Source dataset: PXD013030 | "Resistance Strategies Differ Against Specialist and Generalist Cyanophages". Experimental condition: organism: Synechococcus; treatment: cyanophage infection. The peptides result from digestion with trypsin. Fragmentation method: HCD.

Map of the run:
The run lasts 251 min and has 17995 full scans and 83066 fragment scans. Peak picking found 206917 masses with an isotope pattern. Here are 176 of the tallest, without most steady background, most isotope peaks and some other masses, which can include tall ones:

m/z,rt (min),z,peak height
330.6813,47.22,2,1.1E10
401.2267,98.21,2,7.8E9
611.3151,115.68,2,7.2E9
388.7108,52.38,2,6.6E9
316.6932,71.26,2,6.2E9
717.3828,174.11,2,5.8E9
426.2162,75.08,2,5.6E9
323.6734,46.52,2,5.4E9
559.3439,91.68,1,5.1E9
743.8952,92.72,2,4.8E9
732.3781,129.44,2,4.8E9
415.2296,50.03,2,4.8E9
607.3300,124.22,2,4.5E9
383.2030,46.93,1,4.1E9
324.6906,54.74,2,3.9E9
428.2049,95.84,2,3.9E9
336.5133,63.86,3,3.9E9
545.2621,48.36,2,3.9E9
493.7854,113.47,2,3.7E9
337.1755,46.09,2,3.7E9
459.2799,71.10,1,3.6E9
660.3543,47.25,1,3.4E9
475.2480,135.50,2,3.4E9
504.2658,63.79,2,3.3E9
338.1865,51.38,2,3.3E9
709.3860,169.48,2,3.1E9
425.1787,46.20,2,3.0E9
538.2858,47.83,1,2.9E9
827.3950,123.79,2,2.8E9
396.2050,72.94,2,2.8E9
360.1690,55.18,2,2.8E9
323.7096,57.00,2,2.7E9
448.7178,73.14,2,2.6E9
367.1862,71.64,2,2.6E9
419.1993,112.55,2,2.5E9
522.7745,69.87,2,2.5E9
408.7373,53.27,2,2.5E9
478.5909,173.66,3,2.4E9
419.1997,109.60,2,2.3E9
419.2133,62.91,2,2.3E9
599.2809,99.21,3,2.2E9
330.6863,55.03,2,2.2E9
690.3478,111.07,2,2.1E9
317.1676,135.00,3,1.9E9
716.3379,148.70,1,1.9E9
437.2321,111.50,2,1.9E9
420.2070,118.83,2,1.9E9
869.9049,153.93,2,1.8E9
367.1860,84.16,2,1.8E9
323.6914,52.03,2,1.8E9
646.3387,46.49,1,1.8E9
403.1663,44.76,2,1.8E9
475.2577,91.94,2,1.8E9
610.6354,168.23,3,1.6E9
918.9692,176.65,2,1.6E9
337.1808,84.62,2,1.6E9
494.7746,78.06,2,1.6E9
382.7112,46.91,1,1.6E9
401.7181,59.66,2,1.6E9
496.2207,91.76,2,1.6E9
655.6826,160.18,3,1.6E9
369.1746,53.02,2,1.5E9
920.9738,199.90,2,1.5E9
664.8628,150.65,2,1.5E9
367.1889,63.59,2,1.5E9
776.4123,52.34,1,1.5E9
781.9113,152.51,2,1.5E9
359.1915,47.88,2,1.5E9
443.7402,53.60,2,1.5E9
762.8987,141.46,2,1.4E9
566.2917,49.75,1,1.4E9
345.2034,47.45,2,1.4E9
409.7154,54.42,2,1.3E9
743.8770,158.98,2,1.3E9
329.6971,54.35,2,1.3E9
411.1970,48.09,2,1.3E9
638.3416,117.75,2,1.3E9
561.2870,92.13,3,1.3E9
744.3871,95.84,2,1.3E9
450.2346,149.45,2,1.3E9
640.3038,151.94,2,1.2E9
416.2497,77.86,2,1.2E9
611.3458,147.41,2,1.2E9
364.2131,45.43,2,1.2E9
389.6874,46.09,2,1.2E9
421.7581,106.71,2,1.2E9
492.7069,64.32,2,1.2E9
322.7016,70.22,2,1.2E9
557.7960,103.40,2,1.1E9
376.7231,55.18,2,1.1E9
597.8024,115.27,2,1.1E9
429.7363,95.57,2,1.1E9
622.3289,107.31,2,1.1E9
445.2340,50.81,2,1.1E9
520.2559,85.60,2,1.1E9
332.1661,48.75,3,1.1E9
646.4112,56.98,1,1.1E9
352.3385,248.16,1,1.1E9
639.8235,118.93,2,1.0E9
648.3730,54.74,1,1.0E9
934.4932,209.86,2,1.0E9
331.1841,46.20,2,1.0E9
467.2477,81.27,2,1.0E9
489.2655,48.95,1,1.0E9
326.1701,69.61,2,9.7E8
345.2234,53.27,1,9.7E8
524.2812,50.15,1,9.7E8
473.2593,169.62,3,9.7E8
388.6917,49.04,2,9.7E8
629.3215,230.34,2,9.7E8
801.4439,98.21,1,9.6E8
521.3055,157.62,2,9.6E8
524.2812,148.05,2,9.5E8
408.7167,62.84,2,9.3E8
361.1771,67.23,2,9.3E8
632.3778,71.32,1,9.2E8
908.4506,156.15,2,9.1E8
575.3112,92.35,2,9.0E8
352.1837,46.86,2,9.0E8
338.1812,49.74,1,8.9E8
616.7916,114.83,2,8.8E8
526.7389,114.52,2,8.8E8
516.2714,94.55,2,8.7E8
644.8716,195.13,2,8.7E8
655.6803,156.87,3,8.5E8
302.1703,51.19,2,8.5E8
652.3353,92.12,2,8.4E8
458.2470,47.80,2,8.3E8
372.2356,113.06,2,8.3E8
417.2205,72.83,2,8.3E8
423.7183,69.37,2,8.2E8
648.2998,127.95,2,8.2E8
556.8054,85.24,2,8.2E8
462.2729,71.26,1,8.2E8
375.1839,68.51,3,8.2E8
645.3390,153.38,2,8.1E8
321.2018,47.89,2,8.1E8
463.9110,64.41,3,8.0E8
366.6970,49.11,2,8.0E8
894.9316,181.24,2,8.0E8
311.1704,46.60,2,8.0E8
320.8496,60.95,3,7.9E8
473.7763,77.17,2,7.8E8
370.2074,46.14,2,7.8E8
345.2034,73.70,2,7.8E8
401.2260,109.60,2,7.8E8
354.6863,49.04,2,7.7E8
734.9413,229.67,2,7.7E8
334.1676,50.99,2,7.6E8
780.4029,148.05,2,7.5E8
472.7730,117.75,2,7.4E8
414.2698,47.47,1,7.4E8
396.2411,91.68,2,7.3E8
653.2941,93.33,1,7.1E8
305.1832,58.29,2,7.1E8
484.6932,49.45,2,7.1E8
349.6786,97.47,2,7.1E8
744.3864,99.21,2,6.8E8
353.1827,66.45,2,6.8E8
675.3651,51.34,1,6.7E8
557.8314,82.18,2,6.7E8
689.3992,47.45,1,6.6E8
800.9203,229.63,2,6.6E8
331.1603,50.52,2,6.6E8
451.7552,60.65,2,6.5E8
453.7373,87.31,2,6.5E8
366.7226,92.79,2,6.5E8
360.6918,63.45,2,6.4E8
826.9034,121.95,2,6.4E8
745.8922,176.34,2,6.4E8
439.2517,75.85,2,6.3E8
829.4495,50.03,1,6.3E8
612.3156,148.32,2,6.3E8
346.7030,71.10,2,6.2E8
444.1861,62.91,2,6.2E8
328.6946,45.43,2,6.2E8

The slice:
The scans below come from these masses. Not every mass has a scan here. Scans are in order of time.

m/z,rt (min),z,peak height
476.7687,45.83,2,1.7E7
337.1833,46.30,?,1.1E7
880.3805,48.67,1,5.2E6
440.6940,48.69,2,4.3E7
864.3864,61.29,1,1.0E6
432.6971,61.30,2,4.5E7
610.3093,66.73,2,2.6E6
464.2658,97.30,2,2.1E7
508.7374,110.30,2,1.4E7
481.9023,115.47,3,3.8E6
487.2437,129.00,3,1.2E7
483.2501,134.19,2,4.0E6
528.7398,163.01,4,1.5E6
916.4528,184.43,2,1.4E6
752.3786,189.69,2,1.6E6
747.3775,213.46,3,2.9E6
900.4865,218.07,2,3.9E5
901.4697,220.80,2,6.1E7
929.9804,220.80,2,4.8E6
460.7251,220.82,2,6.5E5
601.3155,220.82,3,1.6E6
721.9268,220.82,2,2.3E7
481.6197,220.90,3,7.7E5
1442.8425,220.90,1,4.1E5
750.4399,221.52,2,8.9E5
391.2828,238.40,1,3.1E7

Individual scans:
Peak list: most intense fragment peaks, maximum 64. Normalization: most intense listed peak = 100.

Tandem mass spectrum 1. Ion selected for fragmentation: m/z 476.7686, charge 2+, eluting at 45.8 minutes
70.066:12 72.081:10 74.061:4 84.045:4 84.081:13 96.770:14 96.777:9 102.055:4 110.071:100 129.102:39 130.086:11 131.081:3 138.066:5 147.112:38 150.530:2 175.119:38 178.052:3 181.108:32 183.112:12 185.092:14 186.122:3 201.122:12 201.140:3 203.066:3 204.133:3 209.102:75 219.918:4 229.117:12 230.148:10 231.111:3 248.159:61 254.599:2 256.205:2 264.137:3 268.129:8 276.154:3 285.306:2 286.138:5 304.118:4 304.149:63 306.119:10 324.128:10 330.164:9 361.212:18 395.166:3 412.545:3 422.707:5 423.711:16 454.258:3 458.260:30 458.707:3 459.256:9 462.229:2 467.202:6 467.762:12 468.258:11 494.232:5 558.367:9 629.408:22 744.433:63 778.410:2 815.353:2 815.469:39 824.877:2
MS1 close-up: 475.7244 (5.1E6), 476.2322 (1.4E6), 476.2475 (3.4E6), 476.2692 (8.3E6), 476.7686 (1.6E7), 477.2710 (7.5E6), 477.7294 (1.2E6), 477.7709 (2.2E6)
Marked peaks: 110.071 = immonium H, 209.102 = b2, 744.433 = y6, 815.469 = y7, 175.119 = y1, 181.108 = a2, 629.408 = y5, 467.762 = precursor-H2O++, 468.258 = precursor-NH3++, 324.128 = b3, 72.081 = immonium V, 306.119 = b3-H2O, 558.367 = y4, 286.138 = int DAV, 494.232 = b5, 395.166 = b4, 778.410 = b7
Possible identities:
* HADAVVK[Carbamidomethyl]R (75%)

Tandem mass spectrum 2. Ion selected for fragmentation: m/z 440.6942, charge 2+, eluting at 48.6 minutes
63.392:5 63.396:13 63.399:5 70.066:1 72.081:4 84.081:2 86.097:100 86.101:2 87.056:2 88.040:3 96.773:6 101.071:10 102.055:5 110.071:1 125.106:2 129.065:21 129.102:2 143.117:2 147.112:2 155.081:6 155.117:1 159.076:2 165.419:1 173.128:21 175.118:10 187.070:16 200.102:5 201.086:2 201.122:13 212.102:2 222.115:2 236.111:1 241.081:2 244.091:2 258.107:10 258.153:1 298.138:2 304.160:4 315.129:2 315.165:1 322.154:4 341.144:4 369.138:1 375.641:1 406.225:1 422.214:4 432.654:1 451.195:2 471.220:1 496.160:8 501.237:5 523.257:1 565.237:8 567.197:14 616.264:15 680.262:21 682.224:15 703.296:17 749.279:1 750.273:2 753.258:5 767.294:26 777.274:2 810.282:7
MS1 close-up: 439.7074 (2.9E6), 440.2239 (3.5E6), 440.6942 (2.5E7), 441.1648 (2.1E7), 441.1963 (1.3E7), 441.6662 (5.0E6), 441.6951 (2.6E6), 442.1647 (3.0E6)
Marked peaks: 86.097 = immonium L/I, 767.294 = y6, 680.262 = y5, 173.128 = a2, 703.296 = y6-CH4SO, 616.264 = y5-CH4SO, 201.122 = b2, 175.118 = y1, 565.237 = y4, 102.055 = immonium E, 501.237 = y4-CH4SO, 322.154 = y2, 88.040 = immonium D, 244.091 = int NE, 750.273 = y6-NH3, 451.195 = y3, 298.138 = b3-H2O, 87.056 = immonium N, 749.279 = y6-H2O, 375.641 = y6-NH3++, 258.153 = y2-CH4SO
Possible identities:
* LSDNEM[Oxidation]R (99%)

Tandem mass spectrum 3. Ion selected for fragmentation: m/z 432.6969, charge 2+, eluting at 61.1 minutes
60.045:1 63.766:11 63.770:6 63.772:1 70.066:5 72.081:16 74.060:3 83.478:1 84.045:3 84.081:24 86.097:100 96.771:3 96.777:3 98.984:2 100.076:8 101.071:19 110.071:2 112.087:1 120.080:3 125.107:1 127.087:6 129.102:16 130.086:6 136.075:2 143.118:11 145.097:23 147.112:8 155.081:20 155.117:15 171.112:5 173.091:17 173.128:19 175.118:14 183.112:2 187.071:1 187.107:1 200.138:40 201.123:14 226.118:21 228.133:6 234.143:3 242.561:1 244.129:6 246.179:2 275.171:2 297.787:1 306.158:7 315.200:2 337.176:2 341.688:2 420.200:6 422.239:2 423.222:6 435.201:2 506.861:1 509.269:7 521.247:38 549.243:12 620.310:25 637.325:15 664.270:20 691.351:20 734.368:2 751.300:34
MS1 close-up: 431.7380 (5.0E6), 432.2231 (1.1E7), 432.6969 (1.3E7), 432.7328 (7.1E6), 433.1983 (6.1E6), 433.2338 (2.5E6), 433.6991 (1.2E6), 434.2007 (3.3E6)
Relative to scan 2, the neutral mass is about 15.99 Da lighter. Shared peaks include that scan's b2 and y1. Moved by the same mass: scan 2's y2 to 306.158, y3 to 435.201, y4 to 549.243, y5 to 664.270, y6 to 751.300.
Marked peaks: 86.097 = immonium L/I, 751.300 = y6, 664.270 = y5, 173.128 = a2, 201.123 = b2, 175.118 = y1, 549.243 = y4, 306.158 = y2, 84.045 = immonium E-H2O, 435.201 = y3, 183.112 = b2-H2O, 112.087 = immonium R-NH3, 60.045 = immonium S
Possible identities:
* LSDNEMR (99%)

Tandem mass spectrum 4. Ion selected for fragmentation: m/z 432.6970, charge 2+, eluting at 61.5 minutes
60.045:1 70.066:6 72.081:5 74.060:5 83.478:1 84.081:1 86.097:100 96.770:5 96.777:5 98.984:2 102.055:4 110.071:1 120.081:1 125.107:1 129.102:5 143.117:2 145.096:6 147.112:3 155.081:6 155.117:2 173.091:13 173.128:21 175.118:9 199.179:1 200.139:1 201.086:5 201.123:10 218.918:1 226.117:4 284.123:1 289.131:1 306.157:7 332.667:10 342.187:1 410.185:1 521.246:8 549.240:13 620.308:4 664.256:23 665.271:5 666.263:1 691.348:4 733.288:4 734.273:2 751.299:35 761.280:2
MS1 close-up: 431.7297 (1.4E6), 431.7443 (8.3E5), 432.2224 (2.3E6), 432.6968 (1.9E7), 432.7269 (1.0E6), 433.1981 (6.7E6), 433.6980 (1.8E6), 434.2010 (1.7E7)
The same precursor as scan 3 and at about the same time. Recurring here: that scan's b2, y1, y2, y4 and y6.
Marked peaks: 86.097 = immonium L/I, 751.299 = y6, 173.128 = a2, 549.240 = y4, 201.123 = b2, 175.118 = y1, 306.157 = y2, 102.055 = immonium E, 733.288 = y6-H2O, 734.273 = y6-NH3, 289.131 = y2-NH3, 60.045 = immonium S
Possible identities:
* LSDNEMR (95%)

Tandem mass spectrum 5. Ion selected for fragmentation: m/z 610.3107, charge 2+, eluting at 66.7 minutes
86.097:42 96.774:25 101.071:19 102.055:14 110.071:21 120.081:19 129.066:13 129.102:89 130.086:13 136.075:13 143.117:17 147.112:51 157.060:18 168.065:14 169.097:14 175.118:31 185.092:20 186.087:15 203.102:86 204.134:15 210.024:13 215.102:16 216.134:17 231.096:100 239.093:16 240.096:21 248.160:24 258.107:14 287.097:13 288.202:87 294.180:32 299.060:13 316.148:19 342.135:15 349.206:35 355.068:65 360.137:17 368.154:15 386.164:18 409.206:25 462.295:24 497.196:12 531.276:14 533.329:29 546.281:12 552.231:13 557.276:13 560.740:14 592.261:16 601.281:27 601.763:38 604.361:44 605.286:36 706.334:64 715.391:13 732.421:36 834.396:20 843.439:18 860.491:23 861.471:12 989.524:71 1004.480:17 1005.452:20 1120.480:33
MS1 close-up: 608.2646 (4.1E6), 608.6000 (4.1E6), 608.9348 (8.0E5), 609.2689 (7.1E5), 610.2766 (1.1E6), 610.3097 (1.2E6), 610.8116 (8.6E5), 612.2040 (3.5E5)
Marked peaks: 231.096 = b2, 129.102 = y1-H2O, 203.102 = a2, 989.524 = y9, 147.112 = y1, 604.361 = y6, 86.097 = immonium L/I, 732.421 = y7, 349.206 = y3, 533.329 = y5, 462.295 = y4, 248.160 = y2, 101.071 = immonium Q, 386.164 = int EQQ, 360.137 = b3, 368.154 = int EQQ-H2O, 102.055 = immonium E, 130.086 = y1-NH3, 715.391 = y7-NH3
Possible identities:
* TEEQQAALTTK (99%)

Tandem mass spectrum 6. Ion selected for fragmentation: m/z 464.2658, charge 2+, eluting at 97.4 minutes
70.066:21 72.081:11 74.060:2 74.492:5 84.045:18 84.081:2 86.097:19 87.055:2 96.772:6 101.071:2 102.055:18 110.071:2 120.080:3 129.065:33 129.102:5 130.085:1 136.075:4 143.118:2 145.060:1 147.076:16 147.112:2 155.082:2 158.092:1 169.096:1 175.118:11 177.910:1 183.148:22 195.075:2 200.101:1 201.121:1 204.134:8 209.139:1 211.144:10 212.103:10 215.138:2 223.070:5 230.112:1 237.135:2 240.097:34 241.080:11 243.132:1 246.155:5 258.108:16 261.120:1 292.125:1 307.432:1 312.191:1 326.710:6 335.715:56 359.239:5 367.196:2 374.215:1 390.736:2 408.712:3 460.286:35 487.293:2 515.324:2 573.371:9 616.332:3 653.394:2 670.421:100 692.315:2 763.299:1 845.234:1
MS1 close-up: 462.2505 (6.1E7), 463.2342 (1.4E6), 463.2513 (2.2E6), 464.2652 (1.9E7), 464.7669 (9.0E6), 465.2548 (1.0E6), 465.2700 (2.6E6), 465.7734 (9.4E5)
Marked peaks: 670.421 = y6, 335.715 = y6++, 460.286 = y4, 240.097 = b2-H2O, 183.148 = int PI-CO, 70.066 = immonium P, 86.097 = immonium L/I, 84.045 = immonium E-H2O, 102.055 = a1, 258.108 = b2, 241.080 = b2-NH3, 175.118 = y1, 211.144 = int PI, 573.371 = y5, 326.710 = y6-H2O++, 359.239 = y3, 246.155 = y2, 390.736 = y7-H2O++, 74.060 = immonium T, 215.138 = int IT, 101.071 = immonium Q, 653.394 = y6-NH3, 230.112 = a2, 312.191 = int PIT, 158.092 = y1-NH3
Possible identities:
* EQPITLAR (99%)

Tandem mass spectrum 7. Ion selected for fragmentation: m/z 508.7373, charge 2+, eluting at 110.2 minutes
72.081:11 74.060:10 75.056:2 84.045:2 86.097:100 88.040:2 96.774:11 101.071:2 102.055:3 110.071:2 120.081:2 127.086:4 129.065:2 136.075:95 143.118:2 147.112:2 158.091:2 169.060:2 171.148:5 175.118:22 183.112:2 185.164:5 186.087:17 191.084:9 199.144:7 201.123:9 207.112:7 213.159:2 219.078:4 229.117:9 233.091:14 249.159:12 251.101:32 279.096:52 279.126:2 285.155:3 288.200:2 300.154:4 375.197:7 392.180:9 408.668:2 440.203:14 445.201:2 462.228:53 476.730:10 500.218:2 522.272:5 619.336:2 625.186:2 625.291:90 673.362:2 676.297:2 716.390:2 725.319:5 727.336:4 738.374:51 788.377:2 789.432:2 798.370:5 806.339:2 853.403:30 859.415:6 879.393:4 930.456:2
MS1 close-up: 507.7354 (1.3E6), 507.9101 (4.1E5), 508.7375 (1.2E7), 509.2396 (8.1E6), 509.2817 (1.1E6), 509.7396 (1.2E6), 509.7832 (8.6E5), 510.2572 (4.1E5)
Marked peaks: 86.097 = immonium L/I, 136.075 = immonium Y, 625.291 = y5, 462.228 = y4, 279.096 = b2, 738.374 = y6, 251.101 = a2, 853.403 = y7, 175.118 = y1, 392.180 = b3, 229.117 = int DI, 201.123 = int DI-CO, 375.197 = y3, 102.055 = immonium E, 445.201 = y4-NH3, 500.218 = precursor-NH3++, 88.040 = immonium D, 158.091 = y1-NH3, 84.045 = immonium E-H2O
Possible identities:
* YDIYSAER (99%)

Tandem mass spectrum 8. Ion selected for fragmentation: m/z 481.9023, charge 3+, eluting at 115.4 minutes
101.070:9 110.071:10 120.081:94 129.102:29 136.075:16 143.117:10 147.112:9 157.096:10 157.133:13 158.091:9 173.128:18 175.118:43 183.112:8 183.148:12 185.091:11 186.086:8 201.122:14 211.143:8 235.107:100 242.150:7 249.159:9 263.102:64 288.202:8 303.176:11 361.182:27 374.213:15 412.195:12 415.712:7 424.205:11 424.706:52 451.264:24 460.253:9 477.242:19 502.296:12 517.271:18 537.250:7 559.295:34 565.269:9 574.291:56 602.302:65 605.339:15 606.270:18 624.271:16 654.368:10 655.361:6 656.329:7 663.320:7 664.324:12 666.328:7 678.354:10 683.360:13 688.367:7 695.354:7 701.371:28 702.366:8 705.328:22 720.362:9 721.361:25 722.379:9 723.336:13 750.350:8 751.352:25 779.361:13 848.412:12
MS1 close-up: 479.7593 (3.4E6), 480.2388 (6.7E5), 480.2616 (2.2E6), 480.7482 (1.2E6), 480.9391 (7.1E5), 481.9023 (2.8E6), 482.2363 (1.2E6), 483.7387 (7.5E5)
Marked peaks: 120.081 = immonium F, 574.291 = y6, 175.118 = y1, 361.182 = y3, 721.361 = y7, 705.328 = b7-H2O, 517.271 = y5, 624.271 = b6, 723.336 = b7, 110.071 = immonium H, 158.091 = y1-NH3, 460.253 = y4
Possible identities:
* EH[Carbamidomethyl]GGVSVFGGVGER (35%)
* [Carbamidomethyl]-EHGGVSVFGGVGER (25%)
* E[Carbamidomethyl]HGGVSVFGGVGER (10%)
The site of the modification is ambiguous.

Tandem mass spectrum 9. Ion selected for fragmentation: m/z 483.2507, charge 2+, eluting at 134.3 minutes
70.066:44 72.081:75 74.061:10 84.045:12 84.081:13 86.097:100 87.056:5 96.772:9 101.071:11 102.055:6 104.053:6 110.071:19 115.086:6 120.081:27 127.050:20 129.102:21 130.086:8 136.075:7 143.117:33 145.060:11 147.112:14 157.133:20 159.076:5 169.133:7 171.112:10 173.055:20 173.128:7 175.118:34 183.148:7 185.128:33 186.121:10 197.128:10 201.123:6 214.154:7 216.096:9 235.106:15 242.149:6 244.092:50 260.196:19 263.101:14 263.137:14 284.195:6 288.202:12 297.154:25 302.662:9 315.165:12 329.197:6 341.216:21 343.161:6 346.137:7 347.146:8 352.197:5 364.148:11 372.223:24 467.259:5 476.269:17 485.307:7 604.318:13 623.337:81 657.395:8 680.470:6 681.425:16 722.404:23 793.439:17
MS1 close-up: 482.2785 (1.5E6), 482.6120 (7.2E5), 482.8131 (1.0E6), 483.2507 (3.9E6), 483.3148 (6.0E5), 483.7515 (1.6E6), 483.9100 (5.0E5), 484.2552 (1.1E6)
Marked peaks: 86.097 = immonium L/I, 623.337 = y5, 72.081 = immonium V, 244.092 = b3, 143.117 = int AV-CO, 120.081 = immonium F, 722.404 = y6, 129.102 = y1-H2O, 173.055 = b2, 260.196 = y2, 476.269 = y4, 793.439 = y7, 235.106 = int FS, 147.112 = y1, 84.081 = immonium K-NH3, 84.045 = immonium E-H2O, 315.165 = a4, 145.060 = a2, 364.148 = int FSE, 171.112 = int AV, 216.096 = a3, 130.086 = y1-NH3, 346.137 = int FSE-H2O, 343.161 = b4, 102.055 = immonium E
Possible identities:
* GDAVFSELK (99%)

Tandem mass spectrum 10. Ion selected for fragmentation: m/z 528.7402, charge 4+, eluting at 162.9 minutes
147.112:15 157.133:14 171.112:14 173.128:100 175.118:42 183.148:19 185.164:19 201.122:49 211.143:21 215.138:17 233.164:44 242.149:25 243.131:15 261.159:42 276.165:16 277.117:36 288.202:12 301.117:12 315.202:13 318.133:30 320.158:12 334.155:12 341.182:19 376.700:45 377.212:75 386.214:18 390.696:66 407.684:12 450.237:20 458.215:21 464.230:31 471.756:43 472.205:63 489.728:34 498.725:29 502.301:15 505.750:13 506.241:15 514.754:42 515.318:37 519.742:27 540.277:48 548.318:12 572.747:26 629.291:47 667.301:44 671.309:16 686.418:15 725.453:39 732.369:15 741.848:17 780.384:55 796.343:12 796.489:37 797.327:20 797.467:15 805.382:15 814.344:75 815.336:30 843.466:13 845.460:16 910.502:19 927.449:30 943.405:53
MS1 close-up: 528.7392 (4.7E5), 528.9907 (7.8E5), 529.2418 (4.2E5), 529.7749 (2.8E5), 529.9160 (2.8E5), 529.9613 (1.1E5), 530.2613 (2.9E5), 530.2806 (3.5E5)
Marked peaks: no ion series assigned
Possible identities: not identified

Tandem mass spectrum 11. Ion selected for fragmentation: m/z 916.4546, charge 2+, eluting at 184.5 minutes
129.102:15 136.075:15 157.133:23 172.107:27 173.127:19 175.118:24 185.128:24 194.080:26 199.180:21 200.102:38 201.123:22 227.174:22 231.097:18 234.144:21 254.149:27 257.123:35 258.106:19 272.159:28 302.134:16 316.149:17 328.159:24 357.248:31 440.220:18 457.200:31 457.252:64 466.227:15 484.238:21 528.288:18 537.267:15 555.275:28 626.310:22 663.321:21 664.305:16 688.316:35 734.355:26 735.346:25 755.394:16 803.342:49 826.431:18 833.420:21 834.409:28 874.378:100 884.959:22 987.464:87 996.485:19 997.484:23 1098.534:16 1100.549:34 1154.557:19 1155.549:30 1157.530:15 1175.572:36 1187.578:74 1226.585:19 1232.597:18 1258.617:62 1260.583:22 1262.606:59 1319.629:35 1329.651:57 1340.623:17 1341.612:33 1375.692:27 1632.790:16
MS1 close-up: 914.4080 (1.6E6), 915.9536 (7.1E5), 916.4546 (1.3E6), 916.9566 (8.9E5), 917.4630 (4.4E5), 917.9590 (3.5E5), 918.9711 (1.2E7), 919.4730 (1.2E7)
Marked peaks: 1262.606 = y12, 200.102 = b2, 1175.572 = y11, 257.123 = b3, 1100.549 = y10-H2O, 457.200 = b5, 172.107 = a2, 1375.692 = y13, 328.159 = b4, 234.144 = y2, 1632.790 = y16, 129.102 = y1-H2O
Possible identities:
* [Carbamidomethyl]-AAGAELSGDEDLVEAISK (30%)

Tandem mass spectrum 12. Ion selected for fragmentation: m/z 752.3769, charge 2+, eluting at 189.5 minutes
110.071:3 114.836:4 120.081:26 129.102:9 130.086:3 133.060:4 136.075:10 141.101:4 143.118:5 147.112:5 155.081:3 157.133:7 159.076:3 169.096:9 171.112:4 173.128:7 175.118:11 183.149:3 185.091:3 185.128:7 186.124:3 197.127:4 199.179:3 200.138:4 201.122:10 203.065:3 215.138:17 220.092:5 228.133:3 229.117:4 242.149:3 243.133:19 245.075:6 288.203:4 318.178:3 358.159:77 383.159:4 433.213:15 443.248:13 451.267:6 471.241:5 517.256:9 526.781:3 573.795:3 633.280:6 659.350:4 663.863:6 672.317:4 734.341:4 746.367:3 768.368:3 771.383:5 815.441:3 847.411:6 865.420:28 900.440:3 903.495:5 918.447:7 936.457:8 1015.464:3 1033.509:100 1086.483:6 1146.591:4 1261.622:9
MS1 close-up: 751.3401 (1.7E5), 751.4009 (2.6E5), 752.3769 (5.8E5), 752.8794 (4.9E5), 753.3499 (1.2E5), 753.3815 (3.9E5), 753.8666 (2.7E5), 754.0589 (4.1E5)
Marked peaks: 1033.509 = y9, 358.159 = b3, 865.420 = y7, 243.133 = b2, 215.138 = a2, 433.213 = y7++, 443.248 = a4, 175.118 = y1, 201.122 = int DL-CO, 136.075 = immonium Y, 1261.622 = y11, 517.256 = y9++, 169.096 = int PA, 936.457 = y8, 918.447 = y8-H2O, 847.411 = y7-H2O, 245.075 = int ED, 451.267 = y3, 471.241 = b4, 141.101 = int PA-CO, 1146.591 = y10, 229.117 = int DL, 288.203 = y2, 573.795 = y10++, 768.368 = y6
Possible identities:
* LEDLPAPAMDYLR (99%)

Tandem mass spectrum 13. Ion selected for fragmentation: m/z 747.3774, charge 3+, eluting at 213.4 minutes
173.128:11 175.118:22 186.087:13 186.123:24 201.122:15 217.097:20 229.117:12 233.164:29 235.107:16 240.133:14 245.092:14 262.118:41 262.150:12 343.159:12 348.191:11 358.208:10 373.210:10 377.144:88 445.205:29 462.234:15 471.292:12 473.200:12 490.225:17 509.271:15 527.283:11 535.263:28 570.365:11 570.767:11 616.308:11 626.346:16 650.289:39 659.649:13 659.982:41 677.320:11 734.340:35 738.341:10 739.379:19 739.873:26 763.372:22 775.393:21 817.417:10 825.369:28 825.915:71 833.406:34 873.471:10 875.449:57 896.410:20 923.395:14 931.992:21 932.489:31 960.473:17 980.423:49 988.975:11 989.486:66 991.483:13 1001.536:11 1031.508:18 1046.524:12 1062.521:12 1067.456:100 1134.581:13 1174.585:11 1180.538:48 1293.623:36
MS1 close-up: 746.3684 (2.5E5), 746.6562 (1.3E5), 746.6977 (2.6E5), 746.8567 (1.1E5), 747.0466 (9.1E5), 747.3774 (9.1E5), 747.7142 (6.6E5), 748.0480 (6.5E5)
Marked peaks: no ion series assigned
Possible identities: no confident match

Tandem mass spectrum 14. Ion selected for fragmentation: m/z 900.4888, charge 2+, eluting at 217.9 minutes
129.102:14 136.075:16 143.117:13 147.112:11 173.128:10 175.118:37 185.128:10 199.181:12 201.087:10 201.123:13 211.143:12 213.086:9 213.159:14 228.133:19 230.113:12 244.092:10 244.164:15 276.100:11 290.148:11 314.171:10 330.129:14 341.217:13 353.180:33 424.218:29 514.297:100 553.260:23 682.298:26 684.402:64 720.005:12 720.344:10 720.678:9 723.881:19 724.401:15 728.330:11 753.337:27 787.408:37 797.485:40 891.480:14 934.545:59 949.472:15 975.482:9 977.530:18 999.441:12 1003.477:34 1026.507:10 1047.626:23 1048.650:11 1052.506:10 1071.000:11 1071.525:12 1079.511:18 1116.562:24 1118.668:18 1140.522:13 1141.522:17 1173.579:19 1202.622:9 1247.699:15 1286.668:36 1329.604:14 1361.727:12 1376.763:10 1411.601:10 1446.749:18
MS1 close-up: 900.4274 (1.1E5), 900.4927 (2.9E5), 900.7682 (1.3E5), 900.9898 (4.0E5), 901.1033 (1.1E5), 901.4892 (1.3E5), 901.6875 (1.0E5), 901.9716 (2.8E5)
Marked peaks: 514.297 = y4, 684.402 = y6, 934.545 = y8, 797.485 = y7, 175.118 = y1, 1286.668 = b12, 1003.477 = b9, 353.180 = b3, 424.218 = b4, 753.337 = b7, 682.298 = b6, 1116.562 = b10, 553.260 = b5, 1047.626 = y9, 1173.579 = b11, 1118.668 = y10, 724.401 = y13++, 1247.699 = y11, 330.129 = int AEE, 891.480 = precursor-H2O++, 211.143 = int IP, 201.087 = int AE, 185.128 = int IA, 1376.763 = y12, 314.171 = int IAE, 975.482 = a9
Possible identities:
* [Gln->pyro-Glu]-QQIAEEALHLGIPIER (99%)

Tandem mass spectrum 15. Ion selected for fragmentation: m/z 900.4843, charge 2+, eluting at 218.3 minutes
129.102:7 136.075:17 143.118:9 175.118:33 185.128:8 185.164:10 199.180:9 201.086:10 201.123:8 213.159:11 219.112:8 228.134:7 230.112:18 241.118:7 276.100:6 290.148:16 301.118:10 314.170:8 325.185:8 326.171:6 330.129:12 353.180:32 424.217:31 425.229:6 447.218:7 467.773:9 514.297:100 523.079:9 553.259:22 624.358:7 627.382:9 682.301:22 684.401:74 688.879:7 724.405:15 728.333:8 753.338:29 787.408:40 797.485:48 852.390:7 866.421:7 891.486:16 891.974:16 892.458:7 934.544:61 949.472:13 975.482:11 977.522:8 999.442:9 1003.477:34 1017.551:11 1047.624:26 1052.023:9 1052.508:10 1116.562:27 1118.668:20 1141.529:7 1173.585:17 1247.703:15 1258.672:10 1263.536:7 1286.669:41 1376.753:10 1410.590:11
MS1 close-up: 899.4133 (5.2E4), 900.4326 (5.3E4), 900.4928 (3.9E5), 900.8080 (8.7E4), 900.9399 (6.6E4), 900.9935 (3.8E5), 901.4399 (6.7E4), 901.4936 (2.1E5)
Same precursor as scan 14 and at about the same time. Shared peaks include that scan's y4, y6, y7, y8, y9, y10, y11 and y12.
Marked peaks: 514.297 = y4, 684.401 = y6, 934.544 = y8, 797.485 = y7, 1286.669 = b12, 1003.477 = b9, 175.118 = y1, 353.180 = b3, 424.217 = b4, 753.338 = b7, 1116.562 = b10, 1047.624 = y9, 553.259 = b5, 682.301 = b6, 1118.668 = y10, 1173.585 = b11, 891.974 = precursor-NH3++, 891.486 = precursor-H2O++, 1247.703 = y11, 330.129 = int AEE, 975.482 = a9, 1258.672 = a12, 201.086 = int AE, 1376.753 = y12, 627.382 = y5, 467.773 = y8++, 325.185 = a3, 185.128 = int IA, 314.170 = int IAE, 624.358 = y11++, 688.879 = y12++, 866.421 = b8
Possible identities:
* [Gln->pyro-Glu]-QQIAEEALHLGIPIER (99%)

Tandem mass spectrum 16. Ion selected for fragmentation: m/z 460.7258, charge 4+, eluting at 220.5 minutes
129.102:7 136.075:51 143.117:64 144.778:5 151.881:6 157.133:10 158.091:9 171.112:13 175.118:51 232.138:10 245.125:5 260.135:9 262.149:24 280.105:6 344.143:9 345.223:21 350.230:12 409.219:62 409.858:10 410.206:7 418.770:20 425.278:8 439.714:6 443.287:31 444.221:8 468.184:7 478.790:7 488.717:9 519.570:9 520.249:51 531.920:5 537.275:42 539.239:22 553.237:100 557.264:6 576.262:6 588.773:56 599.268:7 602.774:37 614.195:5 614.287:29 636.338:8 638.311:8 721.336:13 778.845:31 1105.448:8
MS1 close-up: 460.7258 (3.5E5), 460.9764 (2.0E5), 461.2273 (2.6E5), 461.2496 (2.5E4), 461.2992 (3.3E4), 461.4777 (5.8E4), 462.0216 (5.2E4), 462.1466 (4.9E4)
Marked peaks: 143.117 = a2, 409.219 = y3, 520.249 = y4-NH3, 175.118 = y1, 537.275 = y4, 778.845 = y13++, 614.287 = y10++, 262.149 = y2, 171.112 = b2, 721.336 = y12++, 158.091 = y1-NH3, 344.143 = int IDD, 260.135 = y4-H2O++, 636.338 = y5, 245.125 = y2-NH3
Possible identities:
* GLIDDVPVEEVVQFSR + a potassium ion in place of a proton (+37.956 Da) (site open) (90%)

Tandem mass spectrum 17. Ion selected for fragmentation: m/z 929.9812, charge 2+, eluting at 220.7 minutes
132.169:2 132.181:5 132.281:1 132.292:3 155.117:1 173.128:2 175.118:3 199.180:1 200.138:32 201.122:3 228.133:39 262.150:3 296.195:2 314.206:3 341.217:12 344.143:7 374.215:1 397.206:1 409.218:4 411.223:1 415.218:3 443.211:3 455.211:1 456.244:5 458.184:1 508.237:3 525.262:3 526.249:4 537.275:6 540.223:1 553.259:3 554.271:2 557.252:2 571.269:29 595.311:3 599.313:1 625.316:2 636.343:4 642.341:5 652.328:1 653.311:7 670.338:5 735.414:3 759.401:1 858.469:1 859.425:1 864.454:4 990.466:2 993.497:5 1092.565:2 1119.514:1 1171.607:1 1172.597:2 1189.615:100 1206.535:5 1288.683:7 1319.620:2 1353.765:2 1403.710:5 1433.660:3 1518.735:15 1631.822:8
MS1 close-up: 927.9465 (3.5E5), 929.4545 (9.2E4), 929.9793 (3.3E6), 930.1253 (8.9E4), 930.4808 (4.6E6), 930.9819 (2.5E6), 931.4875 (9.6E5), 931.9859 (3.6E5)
Against scan 16, the neutral mass is about 19.07 Da heavier. Shared peaks include scan 16's y1, y2, y3, y4 and y5.
Marked peaks: 1189.615 = y10, 228.133 = b2, 200.138 = a2, 571.269 = b5, 1518.735 = y13, 341.217 = b3, 1631.822 = y14, 1288.683 = y11, 344.143 = int IDD, 537.275 = y4, 670.338 = b6, 456.244 = b4, 1403.710 = y12, 642.341 = a6, 993.497 = y8, 409.218 = y3, 636.343 = y5, 864.454 = y7, 262.150 = y2, 175.118 = y1, 553.259 = b5-H2O, 735.414 = y6, 443.211 = int IDDV, 595.311 = y10++, 1092.565 = y9, 1172.597 = y10-NH3, 296.195 = int VPV, 455.211 = int PVEE, 411.223 = int DVPV, 652.328 = b6-H2O, 1171.607 = y10-H2O
Possible identities:
* [Carbamidomethyl]-GLIDDVPVEEVVQFSR (65%)

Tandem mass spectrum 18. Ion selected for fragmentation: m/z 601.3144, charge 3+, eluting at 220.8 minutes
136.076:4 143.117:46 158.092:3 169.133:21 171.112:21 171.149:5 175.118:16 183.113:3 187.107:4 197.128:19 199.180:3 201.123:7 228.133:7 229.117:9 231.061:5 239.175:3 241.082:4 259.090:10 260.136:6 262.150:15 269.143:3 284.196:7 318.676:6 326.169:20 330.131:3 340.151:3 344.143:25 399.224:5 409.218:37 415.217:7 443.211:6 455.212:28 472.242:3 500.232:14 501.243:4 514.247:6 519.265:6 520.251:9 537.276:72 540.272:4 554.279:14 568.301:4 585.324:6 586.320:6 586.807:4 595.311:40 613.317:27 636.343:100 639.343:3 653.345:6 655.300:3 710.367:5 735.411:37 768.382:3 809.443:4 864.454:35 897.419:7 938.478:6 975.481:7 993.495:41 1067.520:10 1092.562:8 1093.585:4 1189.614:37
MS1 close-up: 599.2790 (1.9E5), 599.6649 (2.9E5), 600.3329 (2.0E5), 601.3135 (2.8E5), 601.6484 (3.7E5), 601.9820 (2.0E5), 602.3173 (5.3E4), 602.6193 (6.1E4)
Compared with scan 16, this peptide measures about 37.95 Da lighter. Recurring here: that scan's b2, y1, y2, y3, y4 and y5. Shifted by that mass, divided by the ion's charge: scan 16's y10++ to 595.311.
Marked peaks: 636.343 = y5, 537.276 = y4, 143.117 = a2, 993.495 = y8, 595.311 = y10++, 1189.614 = y10, 409.218 = y3, 735.411 = y6, 864.454 = y7, 455.212 = int PVEE, 613.317 = b6, 344.143 = int IDD, 171.112 = b2, 169.133 = int VP-CO, 326.169 = int PVE, 197.128 = int VP, 175.118 = y1, 262.150 = y2, 554.279 = int PVEEV, 259.090 = int EE, 1067.520 = b10, 229.117 = int ID, 520.251 = y4-NH3, 1092.562 = y9, 284.196 = b3, 228.133 = int VQ, 975.481 = y8-H2O, 201.123 = int ID-CO, 938.478 = b9, 514.247 = b5, 585.324 = a6, 653.345 = int PVEEVV, 260.136 = y4-H2O++, 318.676 = y5++, 443.211 = int IDDV, 519.265 = y4-H2O, 399.224 = b4, 231.061 = int DD, 710.367 = b7, 809.443 = b8, 241.082 = int EE-H2O, 158.092 = y1-NH3, 269.143 = y4++
Possible identities:
* GLIDDVPVEEVVQFSR (99%)

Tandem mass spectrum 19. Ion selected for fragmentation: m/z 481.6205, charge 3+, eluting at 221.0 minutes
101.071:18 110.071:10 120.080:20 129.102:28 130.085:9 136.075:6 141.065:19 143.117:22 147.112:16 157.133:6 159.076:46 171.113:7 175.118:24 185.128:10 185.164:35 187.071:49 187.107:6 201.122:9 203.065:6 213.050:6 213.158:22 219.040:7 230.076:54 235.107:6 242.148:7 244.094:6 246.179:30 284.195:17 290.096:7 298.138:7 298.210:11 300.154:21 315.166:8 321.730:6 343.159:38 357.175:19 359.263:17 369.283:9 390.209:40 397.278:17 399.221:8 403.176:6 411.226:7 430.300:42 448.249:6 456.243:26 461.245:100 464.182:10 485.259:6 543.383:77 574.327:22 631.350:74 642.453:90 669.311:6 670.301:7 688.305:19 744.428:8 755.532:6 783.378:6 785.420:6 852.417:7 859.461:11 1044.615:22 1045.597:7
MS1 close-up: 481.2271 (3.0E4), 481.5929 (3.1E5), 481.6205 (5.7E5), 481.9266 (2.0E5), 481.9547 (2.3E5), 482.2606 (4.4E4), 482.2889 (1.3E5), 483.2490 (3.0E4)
Marked peaks: 642.453 = y6, 543.383 = y5, 187.071 = b2, 159.076 = a2, 430.300 = y4, 246.179 = y2, 129.102 = y1-H2O, 1044.615 = y10, 300.154 = b3, 688.305 = b7, 284.195 = int VLA, 397.278 = int LVLA, 359.263 = y3, 147.112 = y1, 298.210 = int LAI, 130.085 = y1-NH3, 399.221 = b4, 290.096 = int SDS, 670.301 = b7-H2O, 783.378 = b8-H2O, 755.532 = y7, 403.176 = int SDSL, 321.730 = y6++
Possible identities:
* GELVSDSLVLAIVK (99%)

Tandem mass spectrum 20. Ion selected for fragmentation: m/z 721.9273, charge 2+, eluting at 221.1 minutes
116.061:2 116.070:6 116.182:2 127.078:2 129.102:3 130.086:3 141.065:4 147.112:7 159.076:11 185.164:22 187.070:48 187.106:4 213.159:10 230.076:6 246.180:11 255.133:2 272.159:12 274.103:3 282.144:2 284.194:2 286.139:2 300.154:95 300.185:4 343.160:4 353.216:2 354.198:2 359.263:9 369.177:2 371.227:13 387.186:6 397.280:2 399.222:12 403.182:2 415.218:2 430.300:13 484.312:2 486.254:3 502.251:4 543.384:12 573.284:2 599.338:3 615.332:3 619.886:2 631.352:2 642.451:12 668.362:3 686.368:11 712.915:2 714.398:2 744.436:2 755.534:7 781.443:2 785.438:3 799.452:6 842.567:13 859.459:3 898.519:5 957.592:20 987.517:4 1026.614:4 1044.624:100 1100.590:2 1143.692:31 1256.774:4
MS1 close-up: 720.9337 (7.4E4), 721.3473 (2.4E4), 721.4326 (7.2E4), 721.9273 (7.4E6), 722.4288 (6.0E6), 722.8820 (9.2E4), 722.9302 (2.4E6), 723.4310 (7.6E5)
The same neutral mass as scan 19, at another charge and at about the same time. Shared peaks include scan 19's y1, y2, y3, y4, y5, y6, y7 and y10.
Marked peaks: 1044.624 = y10, 300.154 = b3, 187.070 = b2, 1143.692 = y11, 185.164 = int LV-CO, 957.592 = y9, 842.567 = y8, 430.300 = y4, 371.227 = a4, 272.159 = a3, 642.451 = y6, 543.384 = y5, 399.222 = b4, 246.180 = y2, 159.076 = a2, 213.159 = int LV, 359.263 = y3, 147.112 = y1, 755.534 = y7, 1256.774 = y12, 187.106 = int VS, 1026.614 = y10-H2O, 486.254 = b5, 130.086 = y1-NH3, 129.102 = y1-H2O, 712.915 = precursor-H2O++, 415.218 = int LVSD, 282.144 = b3-H2O, 619.886 = y12-H2O++, 397.280 = int LVLA, 284.194 = int VLA, 403.182 = int SDSL
Possible identities:
* GELVSDSLVLAIVK (99%)

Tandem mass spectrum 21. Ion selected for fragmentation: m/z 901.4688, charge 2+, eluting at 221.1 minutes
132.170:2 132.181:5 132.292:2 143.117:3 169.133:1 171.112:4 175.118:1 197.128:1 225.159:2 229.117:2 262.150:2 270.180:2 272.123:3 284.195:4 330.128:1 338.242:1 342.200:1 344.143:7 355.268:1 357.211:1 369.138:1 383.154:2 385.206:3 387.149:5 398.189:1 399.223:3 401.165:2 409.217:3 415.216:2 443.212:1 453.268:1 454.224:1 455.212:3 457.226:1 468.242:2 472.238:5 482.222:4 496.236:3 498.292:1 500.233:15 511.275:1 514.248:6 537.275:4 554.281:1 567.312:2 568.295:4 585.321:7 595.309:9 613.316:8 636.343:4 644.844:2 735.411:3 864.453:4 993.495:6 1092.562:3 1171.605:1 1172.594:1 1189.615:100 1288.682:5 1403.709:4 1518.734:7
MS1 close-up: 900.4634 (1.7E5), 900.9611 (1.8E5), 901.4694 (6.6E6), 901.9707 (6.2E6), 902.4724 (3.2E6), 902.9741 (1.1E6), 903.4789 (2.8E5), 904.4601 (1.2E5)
The same neutral mass as scan 18, in a different charge state and at about the same time. Shared peaks include scan 18's y4, y5, y6, y7, y8, y9, y10 and y10++.
Marked peaks: 1189.615 = y10, 595.309 = y10++, 613.316 = b6, 1518.734 = y13, 344.143 = int IDD, 585.321 = a6, 514.248 = b5, 993.495 = y8, 1288.682 = y11, 537.275 = y4, 636.343 = y5, 171.112 = b2, 284.195 = b3, 864.453 = y7, 1403.709 = y12, 496.236 = b5-H2O, 409.217 = y3, 399.223 = b4, 735.411 = y6, 143.117 = a2, 455.212 = int PVEE, 1092.562 = y9, 262.150 = y2, 644.844 = y11++, 229.117 = int ID, 554.281 = int PVEEV, 1172.594 = y10-NH3, 1171.605 = y10-H2O, 330.128 = int DDV, 169.133 = int VP-CO, 197.128 = int VP, 457.226 = int LIDD, 443.212 = int IDDV, 175.118 = y1, 342.200 = int LID
Possible identities:
* GLIDDVPVEEVVQFSR (99%)

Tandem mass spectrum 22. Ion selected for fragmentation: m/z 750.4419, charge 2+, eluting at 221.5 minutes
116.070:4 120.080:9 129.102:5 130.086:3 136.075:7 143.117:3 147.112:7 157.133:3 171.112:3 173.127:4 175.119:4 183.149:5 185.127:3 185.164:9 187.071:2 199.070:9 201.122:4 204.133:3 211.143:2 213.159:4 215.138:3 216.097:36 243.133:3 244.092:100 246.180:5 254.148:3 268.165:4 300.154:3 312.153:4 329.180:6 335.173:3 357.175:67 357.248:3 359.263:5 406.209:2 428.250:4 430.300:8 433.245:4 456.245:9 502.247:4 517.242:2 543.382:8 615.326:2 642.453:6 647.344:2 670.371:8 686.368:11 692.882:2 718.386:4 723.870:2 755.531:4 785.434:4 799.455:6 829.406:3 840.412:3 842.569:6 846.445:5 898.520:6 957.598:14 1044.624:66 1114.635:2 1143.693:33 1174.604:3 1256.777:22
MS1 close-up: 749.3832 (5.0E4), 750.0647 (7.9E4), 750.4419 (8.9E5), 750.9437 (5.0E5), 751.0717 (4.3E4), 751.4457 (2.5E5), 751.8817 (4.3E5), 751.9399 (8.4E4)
Marked peaks: 244.092 = b2, 357.175 = b3, 1044.624 = y10, 216.097 = a2, 1143.693 = y11, 1256.777 = y12, 957.598 = y9, 456.245 = b4, 185.164 = int LV-CO, 430.300 = y4, 543.382 = y5, 147.112 = y1, 842.569 = y8, 642.453 = y6, 329.180 = a3, 359.263 = y3, 246.180 = y2, 129.102 = y1-H2O, 213.159 = int LV, 428.250 = a4, 201.122 = int SL, 173.127 = int SL-CO, 755.531 = y7, 130.086 = y1-NH3, 840.412 = b8-H2O, 185.127 = int LA, 157.133 = int LA-CO, 243.133 = int EL, 215.138 = int EL-CO
Possible identities:
* [Carbamidomethyl]-GELVSDSLVLAIVK (35%)
* GE[Carbamidomethyl]LVSDSLVLAIVK (5%)
The site of the modification is ambiguous.

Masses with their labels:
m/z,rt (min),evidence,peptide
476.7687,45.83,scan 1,HADAVVK[Carbamidomethyl]R (uncertain)
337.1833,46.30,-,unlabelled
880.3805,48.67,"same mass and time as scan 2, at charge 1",LSDNEM[Oxidation]R
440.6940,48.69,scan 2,LSDNEM[Oxidation]R
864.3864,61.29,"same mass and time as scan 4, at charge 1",LSDNEMR
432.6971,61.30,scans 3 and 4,LSDNEMR
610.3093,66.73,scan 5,TEEQQAALTTK
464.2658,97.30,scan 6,EQPITLAR
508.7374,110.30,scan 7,YDIYSAER
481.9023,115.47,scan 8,EH[Carbamidomethyl]GGVSVFGGVGER (only a guess)
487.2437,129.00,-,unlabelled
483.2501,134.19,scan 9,GDAVFSELK
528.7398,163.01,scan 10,unlabelled
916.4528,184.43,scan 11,[Carbamidomethyl]-AAGAELSGDEDLVEAISK (only a guess)
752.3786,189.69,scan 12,LEDLPAPAMDYLR
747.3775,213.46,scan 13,unlabelled
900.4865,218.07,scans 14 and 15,[Gln->pyro-Glu]-QQIAEEALHLGIPIER
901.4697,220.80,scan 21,GLIDDVPVEEVVQFSR
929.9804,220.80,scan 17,[Carbamidomethyl]-GLIDDVPVEEVVQFSR (uncertain)
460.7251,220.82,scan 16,GLIDDVPVEEVVQFSR with a potassium ion in place of a proton (+37.956 Da) (unlocalised)
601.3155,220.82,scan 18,GLIDDVPVEEVVQFSR
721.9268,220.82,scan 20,GELVSDSLVLAIVK
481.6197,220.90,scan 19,GELVSDSLVLAIVK
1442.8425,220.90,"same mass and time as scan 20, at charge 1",GELVSDSLVLAIVK
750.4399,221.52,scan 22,[Carbamidomethyl]-GELVSDSLVLAIVK (only a guess)
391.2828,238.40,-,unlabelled